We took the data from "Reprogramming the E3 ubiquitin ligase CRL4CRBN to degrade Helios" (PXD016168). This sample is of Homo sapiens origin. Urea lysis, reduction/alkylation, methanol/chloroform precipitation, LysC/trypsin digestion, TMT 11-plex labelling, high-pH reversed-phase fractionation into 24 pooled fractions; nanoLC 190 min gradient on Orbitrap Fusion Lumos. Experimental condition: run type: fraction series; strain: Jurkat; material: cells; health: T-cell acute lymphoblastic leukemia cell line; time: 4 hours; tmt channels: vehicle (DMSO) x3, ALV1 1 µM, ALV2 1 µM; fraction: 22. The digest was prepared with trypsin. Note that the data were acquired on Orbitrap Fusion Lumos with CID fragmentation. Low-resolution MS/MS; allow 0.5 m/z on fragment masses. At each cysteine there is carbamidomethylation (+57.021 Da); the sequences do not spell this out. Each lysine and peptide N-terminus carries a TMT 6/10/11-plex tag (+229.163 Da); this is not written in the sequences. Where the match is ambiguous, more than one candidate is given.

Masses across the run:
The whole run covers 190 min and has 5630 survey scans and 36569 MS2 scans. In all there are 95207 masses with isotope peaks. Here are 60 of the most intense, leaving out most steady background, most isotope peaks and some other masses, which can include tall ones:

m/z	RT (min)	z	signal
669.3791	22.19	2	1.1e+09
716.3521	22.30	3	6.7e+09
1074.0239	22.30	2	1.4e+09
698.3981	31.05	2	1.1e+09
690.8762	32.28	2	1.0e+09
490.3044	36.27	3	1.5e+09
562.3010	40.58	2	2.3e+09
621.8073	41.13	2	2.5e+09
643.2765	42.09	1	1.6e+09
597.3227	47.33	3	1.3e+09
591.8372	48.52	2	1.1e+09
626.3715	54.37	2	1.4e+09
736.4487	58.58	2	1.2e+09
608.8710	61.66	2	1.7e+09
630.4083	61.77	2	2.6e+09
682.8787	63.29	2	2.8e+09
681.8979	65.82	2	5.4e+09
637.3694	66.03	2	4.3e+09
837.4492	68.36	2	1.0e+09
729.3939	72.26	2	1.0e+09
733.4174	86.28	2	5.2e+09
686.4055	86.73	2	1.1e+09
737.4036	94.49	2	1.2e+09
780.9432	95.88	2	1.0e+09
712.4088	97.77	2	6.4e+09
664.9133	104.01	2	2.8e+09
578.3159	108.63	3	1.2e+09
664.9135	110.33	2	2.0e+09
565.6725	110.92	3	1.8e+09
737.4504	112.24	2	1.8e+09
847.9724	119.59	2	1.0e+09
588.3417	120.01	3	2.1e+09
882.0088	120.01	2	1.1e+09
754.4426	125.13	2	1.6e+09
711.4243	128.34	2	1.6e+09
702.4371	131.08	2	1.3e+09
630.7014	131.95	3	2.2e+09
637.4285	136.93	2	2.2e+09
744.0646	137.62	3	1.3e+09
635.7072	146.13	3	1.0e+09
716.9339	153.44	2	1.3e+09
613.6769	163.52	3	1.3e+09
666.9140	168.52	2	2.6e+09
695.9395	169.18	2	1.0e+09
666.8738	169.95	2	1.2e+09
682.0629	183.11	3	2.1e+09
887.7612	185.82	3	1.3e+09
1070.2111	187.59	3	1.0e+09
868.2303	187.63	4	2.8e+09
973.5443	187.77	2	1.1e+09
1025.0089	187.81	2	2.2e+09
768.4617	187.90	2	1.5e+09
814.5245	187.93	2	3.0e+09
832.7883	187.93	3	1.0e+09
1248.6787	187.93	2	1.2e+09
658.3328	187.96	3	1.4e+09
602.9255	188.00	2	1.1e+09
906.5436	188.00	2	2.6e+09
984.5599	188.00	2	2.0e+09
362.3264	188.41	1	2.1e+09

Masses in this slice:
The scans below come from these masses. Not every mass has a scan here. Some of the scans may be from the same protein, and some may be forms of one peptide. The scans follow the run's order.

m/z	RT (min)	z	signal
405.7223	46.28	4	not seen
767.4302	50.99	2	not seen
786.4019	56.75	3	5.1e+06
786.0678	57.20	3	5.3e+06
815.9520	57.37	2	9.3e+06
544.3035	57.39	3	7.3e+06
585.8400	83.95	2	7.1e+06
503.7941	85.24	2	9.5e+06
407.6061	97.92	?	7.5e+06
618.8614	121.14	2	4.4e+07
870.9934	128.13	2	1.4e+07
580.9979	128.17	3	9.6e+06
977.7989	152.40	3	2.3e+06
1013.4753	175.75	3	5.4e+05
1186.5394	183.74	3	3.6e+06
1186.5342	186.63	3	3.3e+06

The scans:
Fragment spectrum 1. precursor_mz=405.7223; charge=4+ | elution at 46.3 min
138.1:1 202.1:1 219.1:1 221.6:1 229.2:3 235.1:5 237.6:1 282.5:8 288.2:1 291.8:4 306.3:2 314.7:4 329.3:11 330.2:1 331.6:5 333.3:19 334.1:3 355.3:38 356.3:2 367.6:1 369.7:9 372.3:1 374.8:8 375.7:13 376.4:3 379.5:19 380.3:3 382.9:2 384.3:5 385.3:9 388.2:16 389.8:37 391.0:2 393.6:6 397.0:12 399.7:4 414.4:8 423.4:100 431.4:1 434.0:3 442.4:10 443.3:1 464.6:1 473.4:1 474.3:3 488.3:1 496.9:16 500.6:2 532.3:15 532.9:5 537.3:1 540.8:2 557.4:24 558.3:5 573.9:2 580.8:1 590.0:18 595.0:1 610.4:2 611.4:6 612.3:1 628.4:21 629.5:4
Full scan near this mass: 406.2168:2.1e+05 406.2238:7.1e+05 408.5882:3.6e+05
Peak annotations:
| m/z | ion |
|---|---|
| 474.3 | y3 |
| 611.4 | y4 |
| 374.8 | y5^2 |
| 423.4 | y6^2 |
| 282.5 | y6^3 |
| 496.9 | y7^2 |
| 532.3 | y8^2 |
| 355.3 | y8^3 |
| 590.0 | y9^2 |
| 329.3 | b1 |
| 442.4 | b2 |
| 557.4 | b3 |
| 628.4 | b4 |
| 388.2 | b5^2 |
| 610.4 | b4-18 |
| 379.5 | b5-18^2 |
| 443.3 | b2 isotope |
| 558.3 | b3 isotope |
| 612.3 | y4 isotope |
| 629.5 | b4 isotope |
Interpretation: VLDAM[Oxidation]PHHWIR
P(correct): 0.99
Protein: Diacylglycerol kinase epsilon (DGKE, P52429)

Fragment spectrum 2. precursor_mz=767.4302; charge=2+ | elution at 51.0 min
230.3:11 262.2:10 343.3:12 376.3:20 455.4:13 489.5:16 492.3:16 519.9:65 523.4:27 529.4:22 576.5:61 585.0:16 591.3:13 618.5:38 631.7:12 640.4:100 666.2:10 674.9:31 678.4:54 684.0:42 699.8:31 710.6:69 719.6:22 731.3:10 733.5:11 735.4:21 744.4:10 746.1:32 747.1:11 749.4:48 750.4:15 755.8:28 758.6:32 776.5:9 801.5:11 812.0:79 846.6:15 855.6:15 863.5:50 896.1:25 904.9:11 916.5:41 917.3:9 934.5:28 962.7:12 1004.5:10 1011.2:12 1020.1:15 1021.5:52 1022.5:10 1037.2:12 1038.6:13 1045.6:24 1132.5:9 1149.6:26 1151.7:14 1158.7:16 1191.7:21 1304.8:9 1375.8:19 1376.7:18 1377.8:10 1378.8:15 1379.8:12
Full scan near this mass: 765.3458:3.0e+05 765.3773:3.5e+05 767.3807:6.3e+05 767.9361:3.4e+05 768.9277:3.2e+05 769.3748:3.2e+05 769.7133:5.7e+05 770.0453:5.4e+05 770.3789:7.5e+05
Peak annotations:
| m/z | ion |
|---|---|
| 376.3 | y1 |
| 489.5 | y2 |
| 618.5 | y3 |
| 733.5 | y4 |
| 1191.7 | y9 |
| 343.3 | b1 |
| 801.5 | b6 |
| 916.5 | b7 |
| 1045.6 | b8 |
| 1158.7 | b9 |
| 758.6 | precursor-18^2 |
| 917.3 | b7 isotope |
Interpretation: LGGSQEDQ[Deamidated]IK
P(correct): 0.65
Other candidates: something unlisted, 0.35
Protein: Transaldolase (TALDO1, P37837), if the peptide is right

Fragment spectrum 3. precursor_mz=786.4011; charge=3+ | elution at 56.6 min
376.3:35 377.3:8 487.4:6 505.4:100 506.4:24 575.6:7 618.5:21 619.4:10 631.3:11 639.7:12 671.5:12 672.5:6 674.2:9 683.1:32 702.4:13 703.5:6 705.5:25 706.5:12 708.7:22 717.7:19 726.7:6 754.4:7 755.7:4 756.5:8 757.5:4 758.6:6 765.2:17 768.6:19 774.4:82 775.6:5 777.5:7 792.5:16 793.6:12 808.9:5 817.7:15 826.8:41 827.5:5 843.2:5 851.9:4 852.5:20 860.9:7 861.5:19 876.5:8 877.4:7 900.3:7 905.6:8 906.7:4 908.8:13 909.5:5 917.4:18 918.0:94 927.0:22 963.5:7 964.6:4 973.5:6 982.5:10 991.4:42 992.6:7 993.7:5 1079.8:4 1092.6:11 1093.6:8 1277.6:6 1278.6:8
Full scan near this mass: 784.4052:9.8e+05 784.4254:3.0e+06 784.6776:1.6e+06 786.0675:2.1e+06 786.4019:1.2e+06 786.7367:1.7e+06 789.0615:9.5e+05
Peak annotations:
| m/z | ion |
|---|---|
| 376.3 | y1 |
| 505.4 | y2 |
| 618.5 | y3 |
| 705.5 | y4 |
| 792.5 | y5 |
| 905.6 | y6 |
| 1079.8 | y8 |
| 631.3 | b4 |
| 702.4 | b5 |
| 876.5 | b7 |
| 963.5 | b8 |
| 1092.6 | b9 |
| 1277.6 | b11 |
| 639.7 | b11^2 |
| 683.1 | b12^2 |
| 826.8 | b15^2 |
| 991.4 | b18^2 |
| 487.4 | y2-18 |
| 817.7 | b15-18^2 |
| 917.4 | b17-18^2 |
| 377.3 | y1 isotope |
| 506.4 | y2 isotope |
| 619.4 | y3 isotope |
| 703.5 | b5 isotope |
| 706.5 | y4 isotope |
| 906.7 | y6 isotope |
| 964.6 | b8 isotope |
| 1093.6 | b9 isotope |
Interpretation: ANSEASSSEGQSSLSSLEK via the M+1 peak
P(correct): 0.60
Other candidates: ANSEASSSEGQ[Deamidated]SSLSSLEK, 0.25; AN[Deamidated]SEASSSEGQSSLSSLEK, 0.15
A deamidated peptide is hard to tell from a heavier isotope of the unmodified one.
Protein: Transcription factor Gibbin (AHDC1, Q5TGY3)

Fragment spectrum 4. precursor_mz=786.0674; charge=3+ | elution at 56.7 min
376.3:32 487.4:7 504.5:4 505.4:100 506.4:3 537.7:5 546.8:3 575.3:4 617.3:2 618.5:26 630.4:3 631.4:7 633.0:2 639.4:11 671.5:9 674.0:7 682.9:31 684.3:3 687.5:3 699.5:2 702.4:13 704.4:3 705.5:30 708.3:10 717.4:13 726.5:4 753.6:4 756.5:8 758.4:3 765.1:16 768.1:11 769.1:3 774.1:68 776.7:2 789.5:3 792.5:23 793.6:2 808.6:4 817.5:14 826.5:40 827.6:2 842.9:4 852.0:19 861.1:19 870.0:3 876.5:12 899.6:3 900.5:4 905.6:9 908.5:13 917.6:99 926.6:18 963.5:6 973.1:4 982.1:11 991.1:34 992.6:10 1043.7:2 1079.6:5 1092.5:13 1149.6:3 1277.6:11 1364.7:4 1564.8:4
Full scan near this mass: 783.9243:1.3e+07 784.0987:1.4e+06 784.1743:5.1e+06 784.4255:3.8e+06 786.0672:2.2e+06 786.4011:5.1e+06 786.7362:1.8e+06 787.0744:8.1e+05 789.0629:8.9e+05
Peak annotations:
| m/z | ion |
|---|---|
| 376.3 | y1 |
| 505.4 | y2 |
| 618.5 | y3 |
| 705.5 | y4 |
| 792.5 | y5 |
| 905.6 | y6 |
| 992.6 | y7 |
| 1079.6 | y8 |
| 633.0 | y10^2 |
| 631.4 | b4 |
| 702.4 | b5 |
| 789.5 | b6 |
| 876.5 | b7 |
| 963.5 | b8 |
| 1092.5 | b9 |
| 546.8 | b9^2 |
| 1149.6 | b10 |
| 575.3 | b10^2 |
| 1277.6 | b11 |
| 639.4 | b11^2 |
| 1364.7 | b12 |
| 682.9 | b12^2 |
| 726.5 | b13^2 |
| 1564.8 | b14 |
| 826.5 | b15^2 |
| 870.0 | b16^2 |
| 926.6 | b17^2 |
| 991.1 | b18^2 |
| 487.4 | y2-18 |
| 687.5 | y4-18 |
| 684.3 | b5-18 |
| 630.4 | b11-18^2 |
| 674.0 | b12-18^2 |
| 717.4 | b13-18^2 |
| 774.1 | b14-18^2 |
| 817.5 | b15-18^2 |
| 861.1 | b16-18^2 |
| 917.6 | b17-18^2 |
| 982.1 | b18-18^2 |
| 506.4 | y2 isotope |
| 793.6 | y5 isotope |
Interpretation: ANSEASSSEGQSSLSSLEK
P(correct): 0.99
Protein: Transcription factor Gibbin (AHDC1, Q5TGY3)

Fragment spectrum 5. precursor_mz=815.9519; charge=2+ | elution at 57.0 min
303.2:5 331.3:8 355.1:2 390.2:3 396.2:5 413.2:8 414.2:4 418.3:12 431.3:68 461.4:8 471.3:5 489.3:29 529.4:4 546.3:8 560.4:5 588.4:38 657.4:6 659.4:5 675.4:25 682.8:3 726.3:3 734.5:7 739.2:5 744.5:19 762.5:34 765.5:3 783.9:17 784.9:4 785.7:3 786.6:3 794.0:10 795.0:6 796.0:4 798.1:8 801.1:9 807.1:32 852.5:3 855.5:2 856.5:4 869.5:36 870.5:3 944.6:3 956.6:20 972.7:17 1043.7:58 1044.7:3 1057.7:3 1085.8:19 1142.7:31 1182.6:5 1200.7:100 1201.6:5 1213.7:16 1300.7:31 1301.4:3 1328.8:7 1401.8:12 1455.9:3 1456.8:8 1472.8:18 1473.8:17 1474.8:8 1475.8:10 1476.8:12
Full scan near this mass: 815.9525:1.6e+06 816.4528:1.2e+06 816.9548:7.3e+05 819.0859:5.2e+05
Peak annotations:
| m/z | ion |
|---|---|
| 431.3 | y3 |
| 546.3 | y4 |
| 659.4 | y5 |
| 869.5 | y7 |
| 956.6 | y8 |
| 1043.7 | y9 |
| 1142.7 | y10 |
| 1213.7 | y11 |
| 1300.7 | y12 |
| 331.3 | b1 |
| 418.3 | b2 |
| 489.3 | b3 |
| 588.4 | b4 |
| 675.4 | b5 |
| 762.5 | b6 |
| 972.7 | b8 |
| 1085.8 | b9 |
| 1200.7 | b10 |
| 1328.8 | b11 |
| 1456.8 | b12 |
| 413.2 | y3-18 |
| 852.5 | y7-17 |
| 471.3 | b3-18 |
| 657.4 | b5-18 |
| 744.5 | b6-18 |
| 1182.6 | b10-18 |
| 390.2 | a2 |
| 461.4 | a3 |
| 560.4 | a4 |
| 734.5 | a6 |
| 944.6 | a8 |
| 1057.7 | a9 |
| 807.1 | precursor-18^2 |
| 870.5 | y7 isotope |
| 1044.7 | y9 isotope |
| 1201.6 | b10 isotope |
Interpretation: TSAVSSPLLDQQR
P(correct): 0.99
Protein: Zinc finger CCCH domain-containing protein 13 (ZC3H13, Q5T200)

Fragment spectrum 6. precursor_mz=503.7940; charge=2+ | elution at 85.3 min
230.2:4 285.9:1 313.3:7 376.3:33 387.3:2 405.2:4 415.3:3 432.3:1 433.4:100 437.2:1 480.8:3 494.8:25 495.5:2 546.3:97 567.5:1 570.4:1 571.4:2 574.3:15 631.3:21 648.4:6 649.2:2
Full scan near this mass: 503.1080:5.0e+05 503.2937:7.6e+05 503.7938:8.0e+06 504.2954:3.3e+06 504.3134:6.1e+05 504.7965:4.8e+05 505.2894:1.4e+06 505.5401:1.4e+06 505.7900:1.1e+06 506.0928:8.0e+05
Peak annotations: none
Interpretation: unassigned

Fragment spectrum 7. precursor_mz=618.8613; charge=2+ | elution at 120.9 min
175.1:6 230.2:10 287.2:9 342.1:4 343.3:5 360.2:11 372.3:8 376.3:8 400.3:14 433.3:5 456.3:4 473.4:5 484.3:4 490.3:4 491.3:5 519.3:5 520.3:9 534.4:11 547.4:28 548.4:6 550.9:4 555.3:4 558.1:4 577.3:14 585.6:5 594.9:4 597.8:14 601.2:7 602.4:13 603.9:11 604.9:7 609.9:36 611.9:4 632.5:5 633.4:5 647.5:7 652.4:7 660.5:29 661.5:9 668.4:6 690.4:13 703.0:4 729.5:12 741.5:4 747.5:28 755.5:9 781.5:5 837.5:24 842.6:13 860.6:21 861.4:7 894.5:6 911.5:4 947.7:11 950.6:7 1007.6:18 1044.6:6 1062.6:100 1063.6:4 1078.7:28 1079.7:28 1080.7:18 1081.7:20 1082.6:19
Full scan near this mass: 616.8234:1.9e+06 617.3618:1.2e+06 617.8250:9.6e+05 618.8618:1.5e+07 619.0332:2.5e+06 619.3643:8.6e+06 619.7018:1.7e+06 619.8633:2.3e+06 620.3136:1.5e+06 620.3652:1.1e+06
Peak annotations:
| m/z | ion |
|---|---|
| 175.1 | y1 |
| 490.3 | y4 |
| 577.3 | y5 |
| 690.4 | y6 |
| 837.5 | y7 |
| 950.6 | y8 |
| 287.2 | b1 |
| 400.3 | b2 |
| 547.4 | b3 |
| 660.5 | b4 |
| 747.5 | b5 |
| 860.6 | b6 |
| 947.7 | b7 |
| 1062.6 | b8 |
| 360.2 | y3-17 |
| 473.4 | y4-17 |
| 729.5 | b5-18 |
| 842.6 | b6-18 |
| 1044.6 | b8-18 |
| 372.3 | a2 |
| 519.3 | a3 |
| 632.5 | a4 |
| 609.9 | precursor-18^2 |
| 548.4 | b3 isotope |
| 661.5 | b4 isotope |
| 861.4 | b6 isotope |
| 1063.6 | b8 isotope |
Interpretation: GLFISISDR
P(correct): 0.99
Protein: NAD-dependent malic enzyme, mitochondrial (ME2, P23368)

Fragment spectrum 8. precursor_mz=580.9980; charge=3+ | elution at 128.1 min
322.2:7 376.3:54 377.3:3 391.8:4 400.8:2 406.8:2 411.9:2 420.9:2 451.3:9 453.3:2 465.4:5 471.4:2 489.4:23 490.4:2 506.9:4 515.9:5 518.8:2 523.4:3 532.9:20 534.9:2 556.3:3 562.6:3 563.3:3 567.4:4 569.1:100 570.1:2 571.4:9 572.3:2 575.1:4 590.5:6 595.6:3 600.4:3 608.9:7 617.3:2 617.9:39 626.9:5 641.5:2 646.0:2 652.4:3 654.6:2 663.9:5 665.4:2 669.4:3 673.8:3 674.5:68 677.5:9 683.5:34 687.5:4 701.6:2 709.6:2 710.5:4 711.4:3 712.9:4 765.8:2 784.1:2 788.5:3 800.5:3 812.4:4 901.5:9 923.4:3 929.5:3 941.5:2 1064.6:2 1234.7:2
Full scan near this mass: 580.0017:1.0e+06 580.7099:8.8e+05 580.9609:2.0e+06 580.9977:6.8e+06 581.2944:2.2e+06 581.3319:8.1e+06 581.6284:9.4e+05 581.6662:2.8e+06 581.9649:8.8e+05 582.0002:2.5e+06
Peak annotations:
| m/z | ion |
|---|---|
| 376.3 | y1 |
| 489.4 | y2 |
| 590.5 | y3 |
| 677.5 | y4 |
| 420.9 | y5^2 |
| 712.9 | y10^2 |
| 788.5 | b5 |
| 901.5 | b6 |
| 451.3 | b6^2 |
| 1064.6 | b7 |
| 532.9 | b7^2 |
| 626.9 | b9^2 |
| 683.5 | b10^2 |
| 567.4 | b8-18^2 |
| 617.9 | b9-18^2 |
| 674.5 | b10-18^2 |
| 377.3 | y1 isotope |
| 490.4 | y2 isotope |
Interpretation: SQIDDLYSTIK
P(correct): 0.99
Protein: Long-chain-fatty-acid--CoA ligase 1 (ACSL1, P33121)

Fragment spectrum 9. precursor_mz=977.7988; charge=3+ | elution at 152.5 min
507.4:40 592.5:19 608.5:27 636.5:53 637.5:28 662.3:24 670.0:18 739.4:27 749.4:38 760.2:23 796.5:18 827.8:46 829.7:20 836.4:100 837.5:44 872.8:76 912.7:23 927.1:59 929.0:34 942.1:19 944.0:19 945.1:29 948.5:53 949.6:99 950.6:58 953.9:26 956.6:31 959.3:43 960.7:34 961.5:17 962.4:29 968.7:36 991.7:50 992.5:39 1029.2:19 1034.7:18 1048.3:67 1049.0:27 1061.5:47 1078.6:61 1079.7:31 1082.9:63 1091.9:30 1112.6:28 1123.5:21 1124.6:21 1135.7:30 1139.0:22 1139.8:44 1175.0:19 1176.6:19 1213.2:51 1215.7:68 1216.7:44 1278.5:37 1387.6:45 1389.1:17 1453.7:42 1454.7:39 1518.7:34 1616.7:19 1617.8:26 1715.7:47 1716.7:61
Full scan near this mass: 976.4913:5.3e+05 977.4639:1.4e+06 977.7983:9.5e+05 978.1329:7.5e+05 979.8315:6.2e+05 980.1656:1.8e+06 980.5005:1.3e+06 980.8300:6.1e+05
Peak annotations:
| m/z | ion |
|---|---|
| 507.4 | y2 |
| 636.5 | y3 |
| 749.4 | y4 |
| 836.4 | y5 |
| 949.6 | y6 |
| 1215.7 | y8 |
| 608.5 | y8^2 |
| 739.4 | y10^2 |
| 1135.7 | y17^2 |
| 662.3 | b4 |
| 948.5 | b7 |
| 1061.5 | b8 |
| 1176.6 | b9 |
| 1617.8 | b12 |
| 1716.7 | b13 |
| 1091.9 | b17^2 |
| 1213.2 | b19^2 |
| 1278.5 | b20^2 |
| 1078.6 | y7 or y16^2 |
| 637.5 | y3 isotope |
| 837.5 | y5 isotope |
| 950.6 | y6 isotope |
| 1216.7 | y8 isotope |
Interpretation: DDSDNGDIN[Deamidated]YDYVHELSLEMK
P(correct): 0.70
Other candidates: DDSDNGDINYDYVHELSLEMK via the M+1 peak, 0.15; something unlisted, 0.15
A deamidated peptide is hard to tell from a heavier isotope of the unmodified one.
Protein: Zinc finger CCCH domain-containing protein 13 (ZC3H13, Q5T200)

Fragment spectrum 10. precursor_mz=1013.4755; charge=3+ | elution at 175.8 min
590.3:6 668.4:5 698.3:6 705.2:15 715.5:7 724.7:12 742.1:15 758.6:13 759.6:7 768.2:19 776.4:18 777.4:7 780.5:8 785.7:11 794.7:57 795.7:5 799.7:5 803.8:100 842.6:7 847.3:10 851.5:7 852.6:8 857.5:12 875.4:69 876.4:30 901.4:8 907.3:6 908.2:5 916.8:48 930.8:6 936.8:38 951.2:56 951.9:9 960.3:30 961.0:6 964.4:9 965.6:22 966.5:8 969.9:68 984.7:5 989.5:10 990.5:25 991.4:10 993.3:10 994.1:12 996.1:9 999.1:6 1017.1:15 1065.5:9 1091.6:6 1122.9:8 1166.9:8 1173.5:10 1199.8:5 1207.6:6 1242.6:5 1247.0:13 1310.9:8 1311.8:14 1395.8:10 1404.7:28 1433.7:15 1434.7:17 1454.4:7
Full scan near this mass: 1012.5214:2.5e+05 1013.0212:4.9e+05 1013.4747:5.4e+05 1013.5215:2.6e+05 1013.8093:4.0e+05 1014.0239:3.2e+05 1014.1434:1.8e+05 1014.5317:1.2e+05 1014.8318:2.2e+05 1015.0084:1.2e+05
Peak annotations:
| m/z | ion |
|---|---|
| 1207.6 | y11 |
| 1433.7 | y13 |
| 965.6 | b6 |
| 724.7 | b10^2 |
| 768.2 | b11^2 |
| 803.8 | b12^2 |
| 916.8 | b14^2 |
| 960.3 | b15^2 |
| 1065.5 | b17^2 |
| 1122.9 | b18^2 |
| 1173.5 | b19^2 |
| 1247.0 | b20^2 |
| 990.5 | y9-17 |
| 951.2 | b15-18^2 |
| 966.5 | b6 isotope |
| 991.4 | y9-17 isotope |
| 1434.7 | y13 isotope |
Interpretation: IDSYQEPFTHSAPESIPDTFEDAVN
P(correct): 0.99
Protein: NAD-dependent malic enzyme, mitochondrial (ME2, P23368)

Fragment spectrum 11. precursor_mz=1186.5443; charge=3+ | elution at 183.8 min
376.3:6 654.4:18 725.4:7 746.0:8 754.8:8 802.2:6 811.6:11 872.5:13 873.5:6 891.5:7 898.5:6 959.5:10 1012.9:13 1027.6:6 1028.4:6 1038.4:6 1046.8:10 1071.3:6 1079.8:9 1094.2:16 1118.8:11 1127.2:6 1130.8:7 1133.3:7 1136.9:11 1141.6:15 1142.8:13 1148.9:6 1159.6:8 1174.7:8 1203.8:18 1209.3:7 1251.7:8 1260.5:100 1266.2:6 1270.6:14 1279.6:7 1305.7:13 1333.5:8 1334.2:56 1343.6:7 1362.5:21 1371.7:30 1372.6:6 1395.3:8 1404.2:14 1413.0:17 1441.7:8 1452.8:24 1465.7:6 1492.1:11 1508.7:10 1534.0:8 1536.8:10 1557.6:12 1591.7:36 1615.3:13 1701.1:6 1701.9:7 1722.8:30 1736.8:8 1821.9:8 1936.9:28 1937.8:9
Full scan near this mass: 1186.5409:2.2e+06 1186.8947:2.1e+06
Peak annotations:
| m/z | ion |
|---|---|
| 376.3 | y1 |
| 654.4 | y3 |
| 898.5 | y5 |
| 1027.6 | y6 |
| 1141.6 | y7 |
| 1270.6 | y8 |
| 1371.7 | y9 |
| 1508.7 | y10 |
| 754.8 | y10^2 |
| 811.6 | y11^2 |
| 1736.8 | y12 |
| 1127.2 | y17^2 |
| 1343.6 | y21^2 |
| 725.4 | b4 |
| 872.5 | b5 |
| 959.5 | b6 |
| 1305.7 | b9 |
| 1465.7 | b10 |
| 1536.8 | b11 |
| 1722.8 | b13 |
| 1821.9 | b14 |
| 1936.9 | b15 |
| 1094.2 | b17^2 |
| 1209.3 | b19^2 |
| 1266.2 | b20^2 |
| 1395.3 | b22^2 |
| 1452.8 | b23^2 |
| 1159.6 | b8-18 |
| 873.5 | b5 isotope |
| 1372.6 | y9 isotope |
| 1937.8 | b15 isotope |
Interpretation: FSNFFSSMQCAGEVDLHTENEEDYDK
P(correct): 0.90
Protein: Structural maintenance of chromosomes protein 5 (SMC5, Q8IY18)

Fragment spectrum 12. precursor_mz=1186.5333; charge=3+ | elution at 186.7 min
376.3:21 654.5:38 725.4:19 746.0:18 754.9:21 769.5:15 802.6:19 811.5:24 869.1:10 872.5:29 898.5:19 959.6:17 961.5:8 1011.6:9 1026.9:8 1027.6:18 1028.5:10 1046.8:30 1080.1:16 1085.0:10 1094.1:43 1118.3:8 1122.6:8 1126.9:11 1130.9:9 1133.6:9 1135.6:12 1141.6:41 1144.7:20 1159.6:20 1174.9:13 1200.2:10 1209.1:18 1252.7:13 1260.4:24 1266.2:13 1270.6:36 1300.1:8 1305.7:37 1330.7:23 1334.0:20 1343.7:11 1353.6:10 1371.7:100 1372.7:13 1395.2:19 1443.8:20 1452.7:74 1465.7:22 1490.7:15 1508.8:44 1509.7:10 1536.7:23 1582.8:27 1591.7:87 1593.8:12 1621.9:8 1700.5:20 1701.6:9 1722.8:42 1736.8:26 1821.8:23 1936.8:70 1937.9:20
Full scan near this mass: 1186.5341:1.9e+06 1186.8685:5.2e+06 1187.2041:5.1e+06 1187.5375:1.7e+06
Same precursor as scan 11, but 3 min later. The peaks in common include that scan's y8, y9, y10, y10^2, y11^2, y12, y17^2 and y21^2.
Peak annotations:
| m/z | ion |
|---|---|
| 376.3 | y1 |
| 654.5 | y3 |
| 769.5 | y4 |
| 898.5 | y5 |
| 1027.6 | y6 |
| 1141.6 | y7 |
| 1270.6 | y8 |
| 1371.7 | y9 |
| 1508.8 | y10 |
| 754.9 | y10^2 |
| 1621.9 | y11 |
| 811.5 | y11^2 |
| 1736.8 | y12 |
| 869.1 | y12^2 |
| 1011.6 | y15^2 |
| 1126.9 | y17^2 |
| 1300.1 | y20^2 |
| 1343.7 | y21^2 |
| 725.4 | b4 |
| 872.5 | b5 |
| 959.6 | b6 |
| 1305.7 | b9 |
| 1465.7 | b10 |
| 1536.7 | b11 |
| 1593.8 | b12 |
| 1722.8 | b13 |
| 1821.8 | b14 |
| 1936.8 | b15 |
| 1094.1 | b17^2 |
| 1144.7 | b18^2 |
| 1209.1 | b19^2 |
| 1266.2 | b20^2 |
| 1330.7 | b21^2 |
| 1395.2 | b22^2 |
| 1452.7 | b23^2 |
| 1252.7 | y8-18 |
| 1353.6 | y9-18 |
| 1159.6 | b8-18 |
| 1085.0 | b17-18^2 |
| 1135.6 | b18-18^2 |
| 1200.2 | b19-18^2 |
| 1443.8 | b23-18^2 |
| 1490.7 | y23^2 or y10-18 |
| 1372.7 | y9 isotope |
| 1509.7 | y10 isotope |
| 1937.9 | b15 isotope |
Interpretation: FSNFFSSMQCAGEVDLHTENEEDYDK
P(correct): 0.99
Protein: Structural maintenance of chromosomes protein 5 (SMC5, Q8IY18)

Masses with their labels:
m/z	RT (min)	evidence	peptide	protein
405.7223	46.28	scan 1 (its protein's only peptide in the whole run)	VLDAM[Oxidation]PHHWIR	DGKE (rests on one peptide)
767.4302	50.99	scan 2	LGGSQEDQ[Deamidated]IK (uncertain)	TALDO1, if the peptide is right
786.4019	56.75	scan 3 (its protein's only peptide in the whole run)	ANSEASSSEGQSSLSSLEK via the M+1 peak (uncertain)	AHDC1 (rests on one peptide)
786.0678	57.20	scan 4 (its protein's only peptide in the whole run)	ANSEASSSEGQSSLSSLEK	AHDC1 (rests on one peptide)
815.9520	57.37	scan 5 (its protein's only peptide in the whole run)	TSAVSSPLLDQQR	ZC3H13 (rests on one peptide)
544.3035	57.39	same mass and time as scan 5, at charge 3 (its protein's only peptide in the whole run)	TSAVSSPLLDQQR	ZC3H13 (rests on one peptide)
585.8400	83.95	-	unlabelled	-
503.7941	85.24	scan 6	unlabelled	-
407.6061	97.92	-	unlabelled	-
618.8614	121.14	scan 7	GLFISISDR	ME2
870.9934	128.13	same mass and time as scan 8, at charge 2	SQIDDLYSTIK	ACSL1
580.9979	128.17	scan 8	SQIDDLYSTIK	ACSL1
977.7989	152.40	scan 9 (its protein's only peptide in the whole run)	DDSDNGDIN[Deamidated]YDYVHELSLEMK (uncertain)	ZC3H13 (rests on one peptide)
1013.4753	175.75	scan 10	IDSYQEPFTHSAPESIPDTFEDAVN	ME2
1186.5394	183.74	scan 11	FSNFFSSMQCAGEVDLHTENEEDYDK	SMC5
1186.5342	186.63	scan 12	FSNFFSSMQCAGEVDLHTENEEDYDK	SMC5

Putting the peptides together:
- Scans 5 and 9: 2 peptides of Zinc finger CCCH domain-containing protein 13 (ZC3H13, Q5T200). These scans cover residues 149-169 and 237-249 of its 1668 residues.
- Scans 7 and 10: 2 peptides of NAD-dependent malic enzyme, mitochondrial (ME2, P23368). These scans cover residues 132-140 and 358-382 of its 584 residues.